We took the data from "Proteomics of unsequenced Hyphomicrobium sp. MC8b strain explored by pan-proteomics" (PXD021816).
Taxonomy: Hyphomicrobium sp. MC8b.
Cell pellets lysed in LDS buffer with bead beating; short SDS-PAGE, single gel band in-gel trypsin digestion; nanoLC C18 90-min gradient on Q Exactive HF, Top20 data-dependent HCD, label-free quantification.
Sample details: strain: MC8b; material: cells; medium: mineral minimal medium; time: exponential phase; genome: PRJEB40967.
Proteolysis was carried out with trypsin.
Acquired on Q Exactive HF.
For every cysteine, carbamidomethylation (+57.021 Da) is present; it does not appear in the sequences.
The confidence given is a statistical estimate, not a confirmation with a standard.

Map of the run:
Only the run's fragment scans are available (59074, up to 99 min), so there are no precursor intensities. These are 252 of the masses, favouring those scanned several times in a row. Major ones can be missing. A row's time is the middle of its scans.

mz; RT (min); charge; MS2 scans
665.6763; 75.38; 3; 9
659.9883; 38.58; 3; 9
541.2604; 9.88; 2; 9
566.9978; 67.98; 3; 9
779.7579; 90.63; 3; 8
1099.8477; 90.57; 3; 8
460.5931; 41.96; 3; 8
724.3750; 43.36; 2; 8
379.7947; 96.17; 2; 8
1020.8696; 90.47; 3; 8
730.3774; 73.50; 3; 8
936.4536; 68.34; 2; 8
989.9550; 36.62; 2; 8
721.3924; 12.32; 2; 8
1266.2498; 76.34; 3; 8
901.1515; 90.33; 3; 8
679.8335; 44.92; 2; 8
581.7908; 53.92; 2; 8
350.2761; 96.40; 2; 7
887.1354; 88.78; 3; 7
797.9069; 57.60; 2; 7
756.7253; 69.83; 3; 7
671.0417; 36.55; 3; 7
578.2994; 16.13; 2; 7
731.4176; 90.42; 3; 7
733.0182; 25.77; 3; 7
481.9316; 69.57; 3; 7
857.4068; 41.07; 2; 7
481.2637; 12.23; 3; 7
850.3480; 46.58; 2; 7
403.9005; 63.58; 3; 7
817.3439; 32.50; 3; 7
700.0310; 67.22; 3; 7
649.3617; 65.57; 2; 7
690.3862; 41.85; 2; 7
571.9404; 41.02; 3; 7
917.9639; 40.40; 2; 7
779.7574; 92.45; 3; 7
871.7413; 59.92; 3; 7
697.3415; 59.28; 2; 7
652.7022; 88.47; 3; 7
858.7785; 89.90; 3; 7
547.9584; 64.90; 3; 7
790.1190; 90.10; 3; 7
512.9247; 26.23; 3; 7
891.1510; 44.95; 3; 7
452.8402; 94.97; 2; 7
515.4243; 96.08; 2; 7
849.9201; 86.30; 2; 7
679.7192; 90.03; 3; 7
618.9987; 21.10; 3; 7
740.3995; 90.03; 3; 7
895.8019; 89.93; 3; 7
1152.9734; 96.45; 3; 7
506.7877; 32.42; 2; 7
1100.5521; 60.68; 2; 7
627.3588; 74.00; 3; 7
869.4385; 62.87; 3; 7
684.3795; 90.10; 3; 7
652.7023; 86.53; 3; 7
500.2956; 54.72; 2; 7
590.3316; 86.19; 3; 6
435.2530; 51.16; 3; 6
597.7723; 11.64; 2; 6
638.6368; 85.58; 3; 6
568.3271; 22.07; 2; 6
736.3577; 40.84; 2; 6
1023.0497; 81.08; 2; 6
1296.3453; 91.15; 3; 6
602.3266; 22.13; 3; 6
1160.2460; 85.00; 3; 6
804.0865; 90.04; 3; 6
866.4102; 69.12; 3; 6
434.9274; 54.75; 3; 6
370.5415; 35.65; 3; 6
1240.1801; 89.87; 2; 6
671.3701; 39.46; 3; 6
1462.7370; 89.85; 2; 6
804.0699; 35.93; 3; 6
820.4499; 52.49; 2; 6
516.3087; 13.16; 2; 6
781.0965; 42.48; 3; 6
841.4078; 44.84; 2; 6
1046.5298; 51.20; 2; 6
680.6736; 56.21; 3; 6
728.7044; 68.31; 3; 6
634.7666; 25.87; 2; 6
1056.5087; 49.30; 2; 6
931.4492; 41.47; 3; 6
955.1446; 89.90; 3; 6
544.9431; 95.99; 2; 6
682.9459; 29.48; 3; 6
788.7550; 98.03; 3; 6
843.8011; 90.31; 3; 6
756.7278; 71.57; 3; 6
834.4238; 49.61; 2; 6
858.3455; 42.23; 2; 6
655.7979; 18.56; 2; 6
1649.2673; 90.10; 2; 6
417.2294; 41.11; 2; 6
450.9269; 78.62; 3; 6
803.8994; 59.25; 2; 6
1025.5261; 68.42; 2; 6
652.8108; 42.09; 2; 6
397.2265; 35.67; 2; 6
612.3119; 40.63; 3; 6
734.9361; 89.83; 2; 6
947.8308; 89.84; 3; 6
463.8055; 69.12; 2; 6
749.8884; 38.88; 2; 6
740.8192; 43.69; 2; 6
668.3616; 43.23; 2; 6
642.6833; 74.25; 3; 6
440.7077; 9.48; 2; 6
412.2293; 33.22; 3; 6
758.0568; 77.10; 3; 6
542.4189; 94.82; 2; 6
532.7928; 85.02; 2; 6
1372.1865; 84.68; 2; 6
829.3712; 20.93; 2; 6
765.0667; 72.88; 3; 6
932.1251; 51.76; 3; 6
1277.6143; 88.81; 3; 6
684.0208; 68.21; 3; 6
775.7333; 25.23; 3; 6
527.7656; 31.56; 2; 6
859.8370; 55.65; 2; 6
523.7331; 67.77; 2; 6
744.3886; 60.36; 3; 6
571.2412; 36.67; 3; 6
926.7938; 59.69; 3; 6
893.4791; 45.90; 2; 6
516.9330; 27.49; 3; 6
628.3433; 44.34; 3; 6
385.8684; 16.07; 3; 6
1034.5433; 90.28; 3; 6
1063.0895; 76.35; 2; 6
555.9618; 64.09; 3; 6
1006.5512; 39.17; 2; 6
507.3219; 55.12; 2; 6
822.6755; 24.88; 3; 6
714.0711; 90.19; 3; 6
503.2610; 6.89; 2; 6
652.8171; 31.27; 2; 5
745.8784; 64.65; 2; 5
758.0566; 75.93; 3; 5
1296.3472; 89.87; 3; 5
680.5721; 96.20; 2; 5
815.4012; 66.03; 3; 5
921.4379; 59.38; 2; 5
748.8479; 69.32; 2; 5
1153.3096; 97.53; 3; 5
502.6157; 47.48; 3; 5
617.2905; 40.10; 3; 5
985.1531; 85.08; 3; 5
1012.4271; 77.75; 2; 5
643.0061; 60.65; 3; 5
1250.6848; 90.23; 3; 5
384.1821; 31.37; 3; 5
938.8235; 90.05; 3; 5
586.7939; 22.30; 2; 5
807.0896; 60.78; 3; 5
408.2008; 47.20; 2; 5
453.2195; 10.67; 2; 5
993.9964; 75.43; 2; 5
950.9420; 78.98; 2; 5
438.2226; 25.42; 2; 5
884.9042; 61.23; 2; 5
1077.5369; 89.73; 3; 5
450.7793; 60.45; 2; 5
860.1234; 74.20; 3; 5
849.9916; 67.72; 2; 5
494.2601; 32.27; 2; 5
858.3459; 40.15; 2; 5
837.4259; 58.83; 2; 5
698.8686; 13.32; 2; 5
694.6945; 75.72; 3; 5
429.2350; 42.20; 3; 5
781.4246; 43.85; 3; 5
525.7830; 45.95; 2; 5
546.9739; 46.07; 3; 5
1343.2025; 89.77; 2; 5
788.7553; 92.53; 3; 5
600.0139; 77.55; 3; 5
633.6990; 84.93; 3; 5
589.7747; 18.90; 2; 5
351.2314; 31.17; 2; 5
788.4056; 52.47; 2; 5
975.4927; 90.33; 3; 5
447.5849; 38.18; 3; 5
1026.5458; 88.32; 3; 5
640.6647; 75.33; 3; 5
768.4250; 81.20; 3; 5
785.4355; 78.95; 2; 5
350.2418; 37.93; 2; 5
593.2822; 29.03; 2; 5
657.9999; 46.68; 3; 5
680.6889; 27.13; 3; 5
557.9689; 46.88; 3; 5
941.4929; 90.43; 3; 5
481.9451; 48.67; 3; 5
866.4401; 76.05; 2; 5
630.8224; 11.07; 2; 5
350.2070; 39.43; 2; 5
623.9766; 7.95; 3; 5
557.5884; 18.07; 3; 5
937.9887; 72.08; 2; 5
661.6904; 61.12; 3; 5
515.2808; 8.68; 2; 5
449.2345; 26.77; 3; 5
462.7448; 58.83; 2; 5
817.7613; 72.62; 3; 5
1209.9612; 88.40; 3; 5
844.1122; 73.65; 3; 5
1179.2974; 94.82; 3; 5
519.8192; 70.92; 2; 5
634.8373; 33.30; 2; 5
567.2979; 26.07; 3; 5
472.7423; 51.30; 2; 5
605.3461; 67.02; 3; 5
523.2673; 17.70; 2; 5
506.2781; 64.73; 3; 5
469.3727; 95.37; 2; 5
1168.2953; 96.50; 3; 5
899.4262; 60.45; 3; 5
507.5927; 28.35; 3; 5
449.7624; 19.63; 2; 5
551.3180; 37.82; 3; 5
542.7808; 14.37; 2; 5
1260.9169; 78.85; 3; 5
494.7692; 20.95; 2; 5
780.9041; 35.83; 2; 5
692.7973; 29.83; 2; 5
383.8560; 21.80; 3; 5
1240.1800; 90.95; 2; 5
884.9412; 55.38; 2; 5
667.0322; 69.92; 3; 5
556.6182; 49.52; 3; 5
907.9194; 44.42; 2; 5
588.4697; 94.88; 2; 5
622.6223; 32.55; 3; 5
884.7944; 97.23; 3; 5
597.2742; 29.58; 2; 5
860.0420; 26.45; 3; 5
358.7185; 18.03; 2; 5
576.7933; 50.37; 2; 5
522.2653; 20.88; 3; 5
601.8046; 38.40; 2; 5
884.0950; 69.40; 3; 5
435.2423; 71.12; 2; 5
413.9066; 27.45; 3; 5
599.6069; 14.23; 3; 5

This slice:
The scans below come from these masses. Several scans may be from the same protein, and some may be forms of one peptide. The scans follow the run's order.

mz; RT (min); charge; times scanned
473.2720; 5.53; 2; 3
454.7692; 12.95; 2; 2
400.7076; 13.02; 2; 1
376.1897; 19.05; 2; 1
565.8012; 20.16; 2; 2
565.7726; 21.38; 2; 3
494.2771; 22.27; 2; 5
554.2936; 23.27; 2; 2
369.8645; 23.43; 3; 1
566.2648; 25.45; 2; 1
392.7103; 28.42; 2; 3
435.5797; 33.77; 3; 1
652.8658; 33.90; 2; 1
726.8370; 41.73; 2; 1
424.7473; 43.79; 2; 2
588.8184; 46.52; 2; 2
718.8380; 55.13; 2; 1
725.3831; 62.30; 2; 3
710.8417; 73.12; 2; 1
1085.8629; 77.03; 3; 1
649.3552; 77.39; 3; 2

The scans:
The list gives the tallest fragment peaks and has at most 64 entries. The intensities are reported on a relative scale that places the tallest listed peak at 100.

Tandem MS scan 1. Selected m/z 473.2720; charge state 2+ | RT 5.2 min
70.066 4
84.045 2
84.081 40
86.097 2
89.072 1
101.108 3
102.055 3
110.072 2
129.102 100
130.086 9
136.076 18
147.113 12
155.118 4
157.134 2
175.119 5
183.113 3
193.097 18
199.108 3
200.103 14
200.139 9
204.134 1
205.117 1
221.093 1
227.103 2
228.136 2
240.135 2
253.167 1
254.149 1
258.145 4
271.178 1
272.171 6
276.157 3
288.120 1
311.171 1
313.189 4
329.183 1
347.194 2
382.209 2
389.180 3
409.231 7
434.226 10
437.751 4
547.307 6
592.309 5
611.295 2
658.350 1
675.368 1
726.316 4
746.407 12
Explained peaks: 147.113 is y1; 276.157 is y2; 347.194 is y3; 434.226 is y4; 547.307 is y5; 675.368 is y6; 746.407 is y7; 437.751 is y8^2; 200.139 is b2; 271.178 is b3; 129.102 is y1-H2O; 130.086 is y1-NH3; 258.145 is y2-H2O; 329.183 is y3-H2O; 658.350 is y6-NH3; 183.113 is b2-NH3; 253.167 is b3-H2O; 254.149 is b3-NH3; 382.209 is b4-NH3; 288.120 is internal SAE; 313.189 is internal AQI; 84.045 is imm E-H2O; 84.081 is imm K-NH3; 86.097 is imm L/I; 101.108 is imm K; 102.055 is imm E
Top candidate: AKAQISAEK (0.99)
From: Large ribosomal subunit protein uL1 (rplA, A0A1I7ND19, Hyphomicrobium facile)

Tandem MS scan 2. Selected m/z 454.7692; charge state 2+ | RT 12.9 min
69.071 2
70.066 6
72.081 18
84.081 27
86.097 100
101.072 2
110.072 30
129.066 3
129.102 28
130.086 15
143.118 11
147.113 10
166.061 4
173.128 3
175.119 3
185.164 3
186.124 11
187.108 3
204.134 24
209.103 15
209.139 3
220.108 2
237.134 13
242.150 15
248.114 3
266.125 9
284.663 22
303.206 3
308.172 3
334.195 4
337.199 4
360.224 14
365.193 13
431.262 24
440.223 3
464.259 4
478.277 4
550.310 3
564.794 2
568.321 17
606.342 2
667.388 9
Explained peaks: 147.113 is y1; 204.134 is y2; 303.206 is y3; 360.224 is y4; 431.262 is y5; 568.321 is y6; 284.663 is y6^2; 667.388 is y7; 334.195 is y7^2; 129.066 is b2; 242.150 is b3; 478.277 is b5; 606.342 is b7; 129.102 is y1-H2O; 130.086 is y1-NH3; 186.124 is y2-H2O; 187.108 is y2-NH3; 101.072 is a2; 209.103 is internal HA; 209.139 is internal VH-CO; 237.134 is internal VH; 266.125 is internal HAG; 308.172 is internal VHA; 365.193 is internal VHAG; 72.081 is imm V; 84.081 is imm K-NH3; 86.097 is imm L/I; 110.072 is imm H
Top candidate: AGIVHAGVGK (0.99)
From: Large ribosomal subunit protein uL1 (rplA, A0A1I7ND19, Hyphomicrobium facile)

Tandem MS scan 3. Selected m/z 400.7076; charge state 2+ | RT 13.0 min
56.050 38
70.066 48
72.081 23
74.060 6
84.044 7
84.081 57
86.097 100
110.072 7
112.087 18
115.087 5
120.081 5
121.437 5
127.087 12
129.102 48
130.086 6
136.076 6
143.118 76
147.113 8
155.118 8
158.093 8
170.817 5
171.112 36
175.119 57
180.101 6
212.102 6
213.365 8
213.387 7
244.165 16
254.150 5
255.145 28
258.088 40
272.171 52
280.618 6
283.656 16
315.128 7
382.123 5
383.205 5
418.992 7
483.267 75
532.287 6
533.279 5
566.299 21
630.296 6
Explained peaks: 175.119 is y1; 272.171 is y2; 483.267 is y4; 630.296 is y5; 171.112 is b2; 158.093 is y1-NH3; 255.145 is y2-NH3; 566.299 is y5-CH4SO; 254.150 is b3-CH4SO; 143.118 is a2; 212.102 is internal PN; 70.066 is imm P; 86.097 is imm L/I; 112.087 is imm R-NH3
Top candidate: GLM[Oxidation]PNPR (0.95)
From: Large ribosomal subunit protein uL1 (rplA, A0A1I7ND19, Hyphomicrobium facile)

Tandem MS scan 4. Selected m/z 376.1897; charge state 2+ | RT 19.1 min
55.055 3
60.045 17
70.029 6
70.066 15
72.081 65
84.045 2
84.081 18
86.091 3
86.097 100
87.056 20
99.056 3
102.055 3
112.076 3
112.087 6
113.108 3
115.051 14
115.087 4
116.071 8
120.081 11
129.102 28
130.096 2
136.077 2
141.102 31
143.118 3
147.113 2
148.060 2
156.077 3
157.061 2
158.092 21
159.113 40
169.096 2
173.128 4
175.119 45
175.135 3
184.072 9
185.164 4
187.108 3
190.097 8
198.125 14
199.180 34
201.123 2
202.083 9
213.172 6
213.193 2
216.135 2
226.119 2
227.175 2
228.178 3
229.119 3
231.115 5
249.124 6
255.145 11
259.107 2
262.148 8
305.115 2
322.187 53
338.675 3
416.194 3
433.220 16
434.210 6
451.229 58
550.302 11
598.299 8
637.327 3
Explained peaks: 175.119 is y1; 322.187 is y2; 451.229 is y3; 550.302 is y4; 637.327 is y5; 115.051 is b2; 202.083 is b3; 158.092 is y1-NH3; 433.220 is y3-H2O; 434.210 is y3-NH3; 338.675 is y6-H2O^2; 184.072 is b3-H2O; 87.056 is a2; 159.113 is internal SV-CO; 169.096 is internal SV-H2O; 187.108 is internal SV; 201.123 is internal VE-CO; 229.119 is internal VE; 60.045 is imm S; 72.081 is imm V; 84.045 is imm E-H2O; 102.055 is imm E; 112.087 is imm R-NH3; 120.081 is imm F
Top candidate: GGSVEFR (0.98)
From: Large ribosomal subunit protein uL1 (rplA, A0A1I7ND19, Hyphomicrobium facile)

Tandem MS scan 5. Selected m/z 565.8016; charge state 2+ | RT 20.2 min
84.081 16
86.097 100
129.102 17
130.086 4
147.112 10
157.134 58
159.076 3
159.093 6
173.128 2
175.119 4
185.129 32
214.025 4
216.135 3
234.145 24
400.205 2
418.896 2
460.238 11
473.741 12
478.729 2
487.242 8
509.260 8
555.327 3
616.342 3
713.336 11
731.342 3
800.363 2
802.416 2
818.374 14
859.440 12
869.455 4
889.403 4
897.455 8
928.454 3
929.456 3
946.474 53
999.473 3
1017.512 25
Explained peaks: no assignments
Top candidate: no reliable match

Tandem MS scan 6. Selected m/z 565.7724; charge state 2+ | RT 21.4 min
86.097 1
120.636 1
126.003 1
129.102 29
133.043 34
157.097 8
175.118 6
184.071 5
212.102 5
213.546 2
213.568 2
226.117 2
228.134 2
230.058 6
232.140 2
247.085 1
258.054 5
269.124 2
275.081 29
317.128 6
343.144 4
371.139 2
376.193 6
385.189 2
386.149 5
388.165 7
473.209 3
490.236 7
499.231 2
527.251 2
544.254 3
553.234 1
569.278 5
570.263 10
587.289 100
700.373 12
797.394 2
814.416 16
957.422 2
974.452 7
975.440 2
Explained peaks: 175.118 is y1; 232.140 is y2; 376.193 is y4; 490.236 is y5; 587.289 is y6; 700.373 is y7; 814.416 is y8; 974.452 is y9; 157.097 is b2; 317.128 is b3; 544.254 is b5; 473.209 is y5-NH3; 569.278 is y6-H2O; 570.263 is y6-NH3; 797.394 is y8-NH3; 957.422 is y9-NH3; 129.102 is a2; 212.102 is internal PN; 228.134 is internal NL; 247.085 is internal CN-CO; 269.124 is internal PNG; 275.081 is internal CN; 388.165 is internal CNL; 86.097 is imm L/I; 133.043 is imm C(cam)
Top candidate: GVCNLPNGSGR (0.99)
From: Large ribosomal subunit protein uL1 (rplA, A0A1I7ND19, Hyphomicrobium facile)

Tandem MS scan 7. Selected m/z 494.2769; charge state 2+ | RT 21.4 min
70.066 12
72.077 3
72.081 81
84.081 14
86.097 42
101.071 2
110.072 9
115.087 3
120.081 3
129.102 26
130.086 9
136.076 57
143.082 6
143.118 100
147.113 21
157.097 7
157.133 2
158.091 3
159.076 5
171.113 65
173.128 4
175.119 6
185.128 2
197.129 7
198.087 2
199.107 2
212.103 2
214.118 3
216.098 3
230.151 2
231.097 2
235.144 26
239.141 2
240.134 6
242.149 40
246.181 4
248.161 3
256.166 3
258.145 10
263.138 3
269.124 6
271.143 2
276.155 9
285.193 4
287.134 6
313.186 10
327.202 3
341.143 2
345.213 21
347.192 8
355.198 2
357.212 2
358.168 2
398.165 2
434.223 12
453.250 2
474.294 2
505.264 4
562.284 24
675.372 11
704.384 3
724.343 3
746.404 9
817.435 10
Relative to scan 1, this peptide measures about 42.01 Da heavier. The peaks in common include scan 1's y1, y2, y3, y4, y6 and y7. Moved by the same mass: that scan's b2 to 242.149, b3 to 313.186.
Explained peaks: 147.113 is y1; 276.155 is y2; 347.192 is y3; 434.223 is y4; 675.372 is y6; 746.404 is y7; 242.149 is b2; 313.186 is b3; 129.102 is y1-H2O; 130.086 is y1-NH3; 258.145 is y2-H2O; 285.193 is a3; 84.081 is imm K-NH3; 86.097 is imm L/I; 101.071 is imm Q
Top candidate: [Acetyl]-AKAQISAEK (0.80); else AK[Acetyl]AQISAEK (0.15)
Too few site-determining ions to place the modification firmly.
From: Large ribosomal subunit protein uL1 (rplA, A0A1I7ND19, Hyphomicrobium facile)

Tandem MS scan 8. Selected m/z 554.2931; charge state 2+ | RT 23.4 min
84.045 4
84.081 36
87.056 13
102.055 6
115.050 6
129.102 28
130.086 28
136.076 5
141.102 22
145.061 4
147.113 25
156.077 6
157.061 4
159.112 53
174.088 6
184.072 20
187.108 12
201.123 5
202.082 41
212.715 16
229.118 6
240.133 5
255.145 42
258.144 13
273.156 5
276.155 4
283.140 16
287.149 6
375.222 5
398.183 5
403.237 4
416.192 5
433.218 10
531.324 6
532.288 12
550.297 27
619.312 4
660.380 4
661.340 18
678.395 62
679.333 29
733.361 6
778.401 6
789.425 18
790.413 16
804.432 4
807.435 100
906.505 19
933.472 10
Compared with scan 4, the neutral mass is about 356.21 Da heavier. Recurring here: that scan's b2 and b3. Moved by the same mass: that scan's y1 to 531.324 (y4 here), y2 to 678.395 (y5 here), y3 to 807.435 (y6 here), y4 to 906.505 (y7 here).
Explained peaks: 147.113 is y1; 276.155 is y2; 375.222 is y3; 531.324 is y4; 678.395 is y5; 807.435 is y6; 906.505 is y7; 115.050 is b2; 202.082 is b3; 733.361 is b7; 129.102 is y1-H2O; 130.086 is y1-NH3; 258.144 is y2-H2O; 660.380 is y5-H2O; 789.425 is y6-H2O; 790.413 is y6-NH3; 184.072 is b3-H2O; 283.140 is b4-H2O; 87.056 is a2; 174.088 is a3; 145.061 is internal GS; 159.112 is internal SV-CO; 187.108 is internal SV; 201.123 is internal VE-CO; 229.118 is internal VE; 433.218 is internal EFR; 532.288 is internal VEFR; 84.045 is imm E-H2O; 84.081 is imm K-NH3; 102.055 is imm E
Top candidate: GGSVEFRVEK (0.99)
From: Large ribosomal subunit protein uL1 (rplA, A0A1I7ND19, Hyphomicrobium facile)

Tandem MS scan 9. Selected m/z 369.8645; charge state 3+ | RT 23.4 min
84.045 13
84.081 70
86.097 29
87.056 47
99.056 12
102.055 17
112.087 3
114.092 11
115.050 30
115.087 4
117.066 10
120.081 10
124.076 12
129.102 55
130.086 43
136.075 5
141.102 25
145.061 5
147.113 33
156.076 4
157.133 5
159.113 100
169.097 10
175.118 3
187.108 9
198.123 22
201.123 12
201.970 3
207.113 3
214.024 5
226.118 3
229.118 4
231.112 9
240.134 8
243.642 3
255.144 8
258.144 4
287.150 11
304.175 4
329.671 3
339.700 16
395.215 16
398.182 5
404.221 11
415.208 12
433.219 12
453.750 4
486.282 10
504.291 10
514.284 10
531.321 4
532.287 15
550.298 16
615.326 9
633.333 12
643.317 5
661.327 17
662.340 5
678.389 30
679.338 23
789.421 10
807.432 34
Same neutral mass as scan 8, at another charge and at about the same time. Shared peaks include scan 8's b2, y1, y4, y5 and y6.
Explained peaks: 147.113 is y1; 531.321 is y4; 678.389 is y5; 339.700 is y5^2; 807.432 is y6; 404.221 is y6^2; 453.750 is y7^2; 115.050 is b2; 129.102 is y1-H2O; 130.086 is y1-NH3; 258.144 is y2-H2O; 789.421 is y6-H2O; 395.215 is y6-H2O^2; 87.056 is a2; 415.208 is internal EFR-H2O; 433.219 is internal EFR; 532.287 is internal VEFR; 84.045 is imm E-H2O; 84.081 is imm K-NH3; 102.055 is imm E; 112.087 is imm R-NH3; 120.081 is imm F
Top candidate: GGSVEFRVEK (0.99)
From: Large ribosomal subunit protein uL1 (rplA, A0A1I7ND19, Hyphomicrobium facile)

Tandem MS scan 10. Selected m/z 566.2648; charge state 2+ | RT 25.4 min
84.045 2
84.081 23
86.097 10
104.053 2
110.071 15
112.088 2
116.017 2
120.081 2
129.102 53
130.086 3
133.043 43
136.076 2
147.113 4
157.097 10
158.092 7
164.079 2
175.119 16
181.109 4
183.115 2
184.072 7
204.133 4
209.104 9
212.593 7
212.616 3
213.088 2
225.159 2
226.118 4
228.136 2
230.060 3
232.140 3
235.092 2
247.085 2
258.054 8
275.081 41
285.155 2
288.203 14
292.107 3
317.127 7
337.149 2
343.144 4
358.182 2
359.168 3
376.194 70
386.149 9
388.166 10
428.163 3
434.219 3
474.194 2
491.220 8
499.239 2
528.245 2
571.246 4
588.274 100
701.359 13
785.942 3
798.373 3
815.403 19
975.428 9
Relative to scan 6, this peptide measures about 0.98 Da heavier. Shared peaks include that scan's b2, b3, y1, y2 and y4. Moved by the same mass: that scan's y5 to 491.220, y6 to 588.274, y7 to 701.359, y8 to 815.403, y9 to 975.428.
Explained peaks: 175.119 is y1; 232.140 is y2; 376.194 is y4; 491.220 is y5; 588.274 is y6; 701.359 is y7; 815.403 is y8; 975.428 is y9; 157.097 is b2; 317.127 is b3; 158.092 is y1-NH3; 358.182 is y4-H2O; 359.168 is y4-NH3; 474.194 is y5-NH3; 571.246 is y6-NH3; 798.373 is y8-NH3; 129.102 is a2; 213.088 is internal PN[Deamidated]; 228.136 is internal NL; 247.085 is internal CN-CO; 275.081 is internal CN; 388.166 is internal CNL; 86.097 is imm L/I; 112.088 is imm R-NH3; 133.043 is imm C(cam)
Top candidate: GVCNLPN[Deamidated]GSGR (0.99)
From: Large ribosomal subunit protein uL1 (rplA, A0A1I7ND19, Hyphomicrobium facile)

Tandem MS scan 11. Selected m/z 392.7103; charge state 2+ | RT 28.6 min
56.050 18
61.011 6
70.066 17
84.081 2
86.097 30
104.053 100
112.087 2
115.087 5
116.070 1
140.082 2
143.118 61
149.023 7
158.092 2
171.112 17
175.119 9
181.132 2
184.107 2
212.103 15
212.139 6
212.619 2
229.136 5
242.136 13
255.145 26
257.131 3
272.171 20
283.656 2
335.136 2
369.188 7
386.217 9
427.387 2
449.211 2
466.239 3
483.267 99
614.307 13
Against scan 3, this peptide measures about 15.99 Da lighter. Shared peaks include that scan's b2, y1, y2 and y4. Shifted by that mass: that scan's y5 to 614.307.
Explained peaks: 175.119 is y1; 272.171 is y2; 386.217 is y3; 483.267 is y4; 242.136 is y4^2; 614.307 is y5; 171.112 is b2; 158.092 is y1-NH3; 255.145 is y2-NH3; 369.188 is y3-NH3; 466.239 is y4-NH3; 143.118 is a2; 184.107 is internal PN-CO; 212.103 is internal PN; 70.066 is imm P; 86.097 is imm L/I; 104.053 is imm M; 112.087 is imm R-NH3
Top candidate: GLMPNPR (0.99)
From: Large ribosomal subunit protein uL1 (rplA, A0A1I7ND19, Hyphomicrobium facile)

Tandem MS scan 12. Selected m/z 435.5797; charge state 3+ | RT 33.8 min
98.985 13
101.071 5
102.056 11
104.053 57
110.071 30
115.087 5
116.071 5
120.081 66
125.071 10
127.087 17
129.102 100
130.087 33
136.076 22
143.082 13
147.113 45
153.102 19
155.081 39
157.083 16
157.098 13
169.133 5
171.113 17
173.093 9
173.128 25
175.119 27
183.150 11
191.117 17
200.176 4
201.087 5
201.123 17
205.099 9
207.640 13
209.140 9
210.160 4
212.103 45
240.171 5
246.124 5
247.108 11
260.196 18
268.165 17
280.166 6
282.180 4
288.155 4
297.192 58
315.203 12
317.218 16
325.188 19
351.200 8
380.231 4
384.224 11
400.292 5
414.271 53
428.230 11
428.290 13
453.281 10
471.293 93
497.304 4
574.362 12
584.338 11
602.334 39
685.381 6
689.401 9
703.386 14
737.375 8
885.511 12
Explained peaks: 147.113 is y1; 260.196 is y2; 317.218 is y3; 414.271 is y4; 207.640 is y4^2; 471.293 is y5; 602.334 is y6; 315.203 is b3; 428.290 is b4; 129.102 is y1-H2O; 130.087 is y1-NH3; 210.160 is b2-H2O; 297.192 is b3-H2O; 497.304 is b5-H2O; 584.338 is b6-H2O; 685.381 is b7-H2O; 200.176 is a2; 400.292 is a4; 127.087 is internal GP-CO; 155.081 is internal GP; 171.113 is internal GL; 173.128 is internal SL-CO; 201.123 is internal SL; 212.103 is internal GPG; 268.165 is internal PGL; 288.155 is internal SLS; 325.188 is internal GPGL; 104.053 is imm M
Top candidate: KVSLSSTMGPGLK (0.99)
From: Large ribosomal subunit protein uL1 (rplA, A0A1I7ND19, Hyphomicrobium facile)

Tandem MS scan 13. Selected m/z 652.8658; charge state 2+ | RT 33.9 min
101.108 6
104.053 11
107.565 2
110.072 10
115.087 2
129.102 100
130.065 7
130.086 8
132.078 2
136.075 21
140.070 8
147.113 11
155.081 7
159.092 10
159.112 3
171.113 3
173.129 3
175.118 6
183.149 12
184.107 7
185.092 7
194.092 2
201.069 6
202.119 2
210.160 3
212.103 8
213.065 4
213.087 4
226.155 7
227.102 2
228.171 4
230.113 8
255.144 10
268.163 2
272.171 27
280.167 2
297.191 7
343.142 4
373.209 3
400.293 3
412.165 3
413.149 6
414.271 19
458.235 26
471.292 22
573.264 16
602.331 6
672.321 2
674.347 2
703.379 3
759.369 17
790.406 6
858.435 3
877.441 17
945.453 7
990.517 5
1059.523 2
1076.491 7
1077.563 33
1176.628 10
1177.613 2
The same neutral mass as scan 12, at another charge and at about the same time. The peaks in common include scan 12's y1, y4, y5 and y6.
Explained peaks: 147.113 is y1; 414.271 is y4; 471.292 is y5; 602.331 is y6; 703.379 is y7; 790.406 is y8; 877.441 is y9; 990.517 is y10; 1077.563 is y11; 1176.628 is y12; 228.171 is b2; 129.102 is y1-H2O; 130.086 is y1-NH3; 210.160 is b2-H2O; 297.191 is b3-H2O; 101.108 is a1; 212.103 is internal GPG; 268.163 is internal PGL; 343.142 is internal MGPG; 104.053 is imm M
Top candidate: KVSLSSTMGPGLK (0.99)
From: Large ribosomal subunit protein uL1 (rplA, A0A1I7ND19, Hyphomicrobium facile)

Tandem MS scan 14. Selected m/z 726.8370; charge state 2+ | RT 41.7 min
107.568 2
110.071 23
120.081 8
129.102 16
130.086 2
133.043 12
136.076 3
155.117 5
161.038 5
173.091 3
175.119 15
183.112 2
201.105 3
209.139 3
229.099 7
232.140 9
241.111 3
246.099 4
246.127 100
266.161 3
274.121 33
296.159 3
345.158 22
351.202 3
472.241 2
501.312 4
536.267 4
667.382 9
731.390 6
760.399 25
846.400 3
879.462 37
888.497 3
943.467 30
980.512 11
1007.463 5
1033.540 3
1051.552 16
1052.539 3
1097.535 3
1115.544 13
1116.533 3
Explained peaks: 175.119 is y1; 232.140 is y2; 501.312 is y5; 1007.463 is y9; 274.121 is b2; 345.158 is b3; 731.390 is y7-CH4SO; 943.467 is y9-CH4SO; 1115.544 is y11-CH4SO; 133.043 is a1; 246.127 is a2; 173.091 is internal AT
Top candidate: CIATPDM[Oxidation]M[Oxidation]GLVGR (0.98)
From: Large ribosomal subunit protein uL1 (rplA, A0A1I7ND19, Hyphomicrobium facile)

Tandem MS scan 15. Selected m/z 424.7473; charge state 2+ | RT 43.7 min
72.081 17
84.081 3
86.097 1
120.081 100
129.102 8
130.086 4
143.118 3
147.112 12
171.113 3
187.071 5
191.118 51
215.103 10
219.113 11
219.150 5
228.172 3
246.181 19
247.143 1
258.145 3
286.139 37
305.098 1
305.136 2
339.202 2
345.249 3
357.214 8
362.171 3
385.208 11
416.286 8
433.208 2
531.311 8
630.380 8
Explained peaks: 147.112 is y1; 246.181 is y2; 345.249 is y3; 416.286 is y4; 531.311 is y5; 630.380 is y6; 219.113 is b2; 433.208 is b4; 129.102 is y1-H2O; 130.086 is y1-NH3; 228.172 is y2-H2O; 191.118 is a2; 143.118 is internal AV-CO; 171.113 is internal AV; 187.071 is internal DA; 215.103 is internal VD; 219.150 is internal FV-CO; 247.143 is internal FV; 286.139 is internal VDA; 362.171 is internal FVD; 385.208 is internal VDAV; 72.081 is imm V; 84.081 is imm K-NH3; 120.081 is imm F
Top candidate: AFVDAVVK (0.99)
From: Large ribosomal subunit protein uL1 (rplA, A0A1I7ND19, Hyphomicrobium facile)

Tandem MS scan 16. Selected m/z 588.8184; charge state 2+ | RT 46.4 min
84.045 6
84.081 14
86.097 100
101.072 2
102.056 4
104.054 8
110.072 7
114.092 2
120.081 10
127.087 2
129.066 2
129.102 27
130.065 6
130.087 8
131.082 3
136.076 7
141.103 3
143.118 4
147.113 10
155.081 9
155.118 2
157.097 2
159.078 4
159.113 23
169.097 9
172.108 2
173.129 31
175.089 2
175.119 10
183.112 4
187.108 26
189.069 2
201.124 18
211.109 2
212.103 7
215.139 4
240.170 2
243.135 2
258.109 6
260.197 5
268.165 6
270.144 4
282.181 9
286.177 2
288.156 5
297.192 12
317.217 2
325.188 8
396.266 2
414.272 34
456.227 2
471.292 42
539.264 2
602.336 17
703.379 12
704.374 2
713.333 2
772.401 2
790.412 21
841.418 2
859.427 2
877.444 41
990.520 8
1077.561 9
Compared with scan 13, this peptide measures about 128.09 Da lighter. Shared peaks include that scan's y4, y5, y6, y7, y8, y9, y10 and y11.
Explained peaks: 147.113 is y1; 260.197 is y2; 317.217 is y3; 414.272 is y4; 471.292 is y5; 602.336 is y6; 703.379 is y7; 790.412 is y8; 877.444 is y9; 990.520 is y10; 1077.561 is y11; 187.108 is b2; 129.102 is y1-H2O; 130.087 is y1-NH3; 772.401 is y8-H2O; 859.427 is y9-H2O; 169.097 is b2-H2O; 282.181 is b3-H2O; 159.113 is a2; 127.087 is internal GP-CO; 155.081 is internal GP; 173.129 is internal SL-CO; 183.112 is internal SL-H2O; 189.069 is internal MG; 201.124 is internal SL; 212.103 is internal GPG; 268.165 is internal PGL; 270.144 is internal SLS-H2O; 288.156 is internal SLS; 325.188 is internal GPGL; 84.081 is imm K-NH3; 86.097 is imm L/I; 104.054 is imm M
Top candidate: VSLSSTMGPGLK (0.99)
From: Large ribosomal subunit protein uL1 (rplA, A0A1I7ND19, Hyphomicrobium facile)

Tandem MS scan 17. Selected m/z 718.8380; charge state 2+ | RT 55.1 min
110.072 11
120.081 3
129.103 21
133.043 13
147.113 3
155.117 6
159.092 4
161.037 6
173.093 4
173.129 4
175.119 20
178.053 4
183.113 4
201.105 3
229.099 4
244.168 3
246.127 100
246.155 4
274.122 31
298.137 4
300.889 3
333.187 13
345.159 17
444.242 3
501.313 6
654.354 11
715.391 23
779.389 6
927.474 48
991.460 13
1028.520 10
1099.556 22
Relative to scan 14, the neutral mass is about 16.00 Da lighter. Shared peaks include scan 14's b2, b3, y1 and y5. Shifted by that mass: that scan's y9 to 991.460.
Explained peaks: 175.119 is y1; 501.313 is y5; 779.389 is y7; 991.460 is y9; 274.122 is b2; 345.159 is b3; 715.391 is y7-CH4SO; 927.474 is y9-CH4SO; 1028.520 is y10-CH4SO; 1099.556 is y11-CH4SO; 133.043 is a1; 246.127 is a2; 173.093 is internal AT
Top candidate: CIATPDM[Oxidation]MGLVGR (0.55); else CIATPDMM[Oxidation]GLVGR (0.45)
Too few site-determining ions to place the modification firmly.
From: Large ribosomal subunit protein uL1 (rplA, A0A1I7ND19, Hyphomicrobium facile)

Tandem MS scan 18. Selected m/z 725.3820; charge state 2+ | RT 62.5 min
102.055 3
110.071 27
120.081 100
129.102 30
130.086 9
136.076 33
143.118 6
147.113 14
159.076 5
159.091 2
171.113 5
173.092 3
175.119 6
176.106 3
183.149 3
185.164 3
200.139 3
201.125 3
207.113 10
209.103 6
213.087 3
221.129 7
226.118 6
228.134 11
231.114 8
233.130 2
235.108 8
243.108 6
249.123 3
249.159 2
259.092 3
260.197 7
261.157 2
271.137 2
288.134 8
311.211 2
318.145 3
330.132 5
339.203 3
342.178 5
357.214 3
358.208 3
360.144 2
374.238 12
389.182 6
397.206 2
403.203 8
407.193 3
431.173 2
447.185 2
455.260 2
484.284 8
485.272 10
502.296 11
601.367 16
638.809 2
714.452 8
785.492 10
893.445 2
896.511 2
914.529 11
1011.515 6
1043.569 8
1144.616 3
Explained peaks: 147.113 is y1; 260.197 is y2; 374.238 is y3; 502.296 is y4; 601.367 is y5; 714.452 is y6; 785.492 is y7; 914.529 is y8; 1043.569 is y9; 1144.616 is y10; 159.076 is b2; 407.193 is b4; 129.102 is y1-H2O; 130.086 is y1-NH3; 357.214 is y3-NH3; 484.284 is y4-H2O; 485.272 is y4-NH3; 288.134 is b3-H2O; 389.182 is b4-H2O; 200.139 is internal VQ-CO; 207.113 is internal SF-CO; 221.129 is internal FT-CO; 228.134 is internal VQ; 231.114 is internal FT-H2O; 235.108 is internal SF; 243.108 is internal QN; 249.123 is internal FT; 259.092 is internal EE; 330.132 is internal EEA; 342.178 is internal VQN; 455.260 is internal LVQN; 102.055 is imm E; 120.081 is imm F
Top candidate: ASFTEEALVQNIK (0.99)
From: Large ribosomal subunit protein uL1 (rplA, A0A1I7ND19, Hyphomicrobium facile)

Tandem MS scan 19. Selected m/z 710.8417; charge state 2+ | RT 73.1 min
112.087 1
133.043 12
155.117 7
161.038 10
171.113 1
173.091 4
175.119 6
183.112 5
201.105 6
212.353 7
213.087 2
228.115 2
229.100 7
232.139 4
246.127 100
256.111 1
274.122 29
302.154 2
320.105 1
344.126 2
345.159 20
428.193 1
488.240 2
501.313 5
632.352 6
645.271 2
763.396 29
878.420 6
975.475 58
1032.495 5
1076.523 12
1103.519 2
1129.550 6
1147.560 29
Compared with scan 14, this peptide measures about 31.99 Da lighter. Recurring here: scan 14's b2, b3, y1, y2 and y5. Moved by the same mass: that scan's y9 to 975.475.
Explained peaks: 175.119 is y1; 232.139 is y2; 501.313 is y5; 632.352 is y6; 763.396 is y7; 878.420 is y8; 975.475 is y9; 488.240 is y9^2; 1076.523 is y10; 1147.560 is y11; 274.122 is b2; 345.159 is b3; 1129.550 is y11-H2O; 256.111 is b2-H2O; 428.193 is b4-H2O; 133.043 is a1; 246.127 is a2; 171.113 is internal GL; 173.091 is internal AT; 213.087 is internal PD; 302.154 is internal MGL; 344.126 is internal PDM; 645.271 is internal PDMMGL; 112.087 is imm R-NH3
Top candidate: CIATPDMMGLVGR (0.99)
From: Large ribosomal subunit protein uL1 (rplA, A0A1I7ND19, Hyphomicrobium facile)

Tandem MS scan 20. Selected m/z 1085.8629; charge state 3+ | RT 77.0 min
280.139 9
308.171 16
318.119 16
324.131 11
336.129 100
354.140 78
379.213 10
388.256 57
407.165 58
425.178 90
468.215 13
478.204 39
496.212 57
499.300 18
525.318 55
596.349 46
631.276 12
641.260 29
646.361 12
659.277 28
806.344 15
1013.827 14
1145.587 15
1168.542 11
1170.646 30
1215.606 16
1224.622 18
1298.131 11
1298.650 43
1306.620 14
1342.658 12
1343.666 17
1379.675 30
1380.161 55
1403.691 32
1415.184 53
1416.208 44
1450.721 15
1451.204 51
Explained peaks: no assignments
Top candidate: none found

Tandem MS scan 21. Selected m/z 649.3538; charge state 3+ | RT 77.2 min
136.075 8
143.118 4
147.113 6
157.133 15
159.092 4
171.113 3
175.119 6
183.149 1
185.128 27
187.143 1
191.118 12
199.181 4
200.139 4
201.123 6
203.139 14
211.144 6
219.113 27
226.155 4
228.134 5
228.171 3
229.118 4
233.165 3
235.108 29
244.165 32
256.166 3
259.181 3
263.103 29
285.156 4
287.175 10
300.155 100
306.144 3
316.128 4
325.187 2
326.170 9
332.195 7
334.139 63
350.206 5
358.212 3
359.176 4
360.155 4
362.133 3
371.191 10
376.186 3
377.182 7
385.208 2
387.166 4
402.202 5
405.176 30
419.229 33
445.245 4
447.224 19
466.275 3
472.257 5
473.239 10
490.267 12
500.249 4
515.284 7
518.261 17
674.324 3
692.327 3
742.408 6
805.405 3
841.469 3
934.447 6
Explained peaks: 147.113 is y1; 244.165 is y2; 515.284 is y5; 742.408 is y7; 841.469 is y8; 200.139 is b2; 692.327 is b6; 805.405 is b7; 934.447 is b8; 226.155 is y2-H2O; 674.324 is b6-H2O
Top candidate: AKFDETIEVAVNLGVDPK at M+1 (0.90)
From: Large ribosomal subunit protein uL1 (rplA, A0A1I7ND19, Hyphomicrobium facile)

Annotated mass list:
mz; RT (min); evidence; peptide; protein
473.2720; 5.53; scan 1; AKAQISAEK; rplA
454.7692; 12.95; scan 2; AGIVHAGVGK; rplA
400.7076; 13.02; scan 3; GLM[Oxidation]PNPR; rplA
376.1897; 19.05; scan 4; GGSVEFR; rplA
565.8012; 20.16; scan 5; not assigned; -
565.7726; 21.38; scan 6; GVCNLPNGSGR; rplA
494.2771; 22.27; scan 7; [Acetyl]-AKAQISAEK (site uncertain); rplA
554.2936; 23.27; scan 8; GGSVEFRVEK; rplA
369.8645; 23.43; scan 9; GGSVEFRVEK; rplA
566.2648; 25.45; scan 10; GVCNLPN[Deamidated]GSGR; rplA
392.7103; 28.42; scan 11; GLMPNPR; rplA
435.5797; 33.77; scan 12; KVSLSSTMGPGLK; rplA
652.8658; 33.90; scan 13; KVSLSSTMGPGLK; rplA
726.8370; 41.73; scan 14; CIATPDM[Oxidation]M[Oxidation]GLVGR; rplA
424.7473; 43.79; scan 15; AFVDAVVK; rplA
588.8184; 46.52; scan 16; VSLSSTMGPGLK; rplA
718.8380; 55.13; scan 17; CIATPDM[Oxidation]MGLVGR (site uncertain); rplA
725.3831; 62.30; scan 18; ASFTEEALVQNIK; rplA
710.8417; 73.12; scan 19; CIATPDMMGLVGR; rplA
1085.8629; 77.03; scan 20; not assigned; -
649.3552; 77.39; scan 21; AKFDETIEVAVNLGVDPK at M+1; rplA

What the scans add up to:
- Scans 1, 2, 3, 4, 6, 7, 8, 9, 10, 11, 12, 13, 14, 15, 16, 17, 18, 19 and 21: 12 peptides of Large ribosomal subunit protein uL1 (rplA, A0A1I7ND19, Hyphomicrobium facile). These scans cover residues 2-10, 50-67, 75-85, 128-140, 149-155, 172-212 and 225-237 of its 249 residues.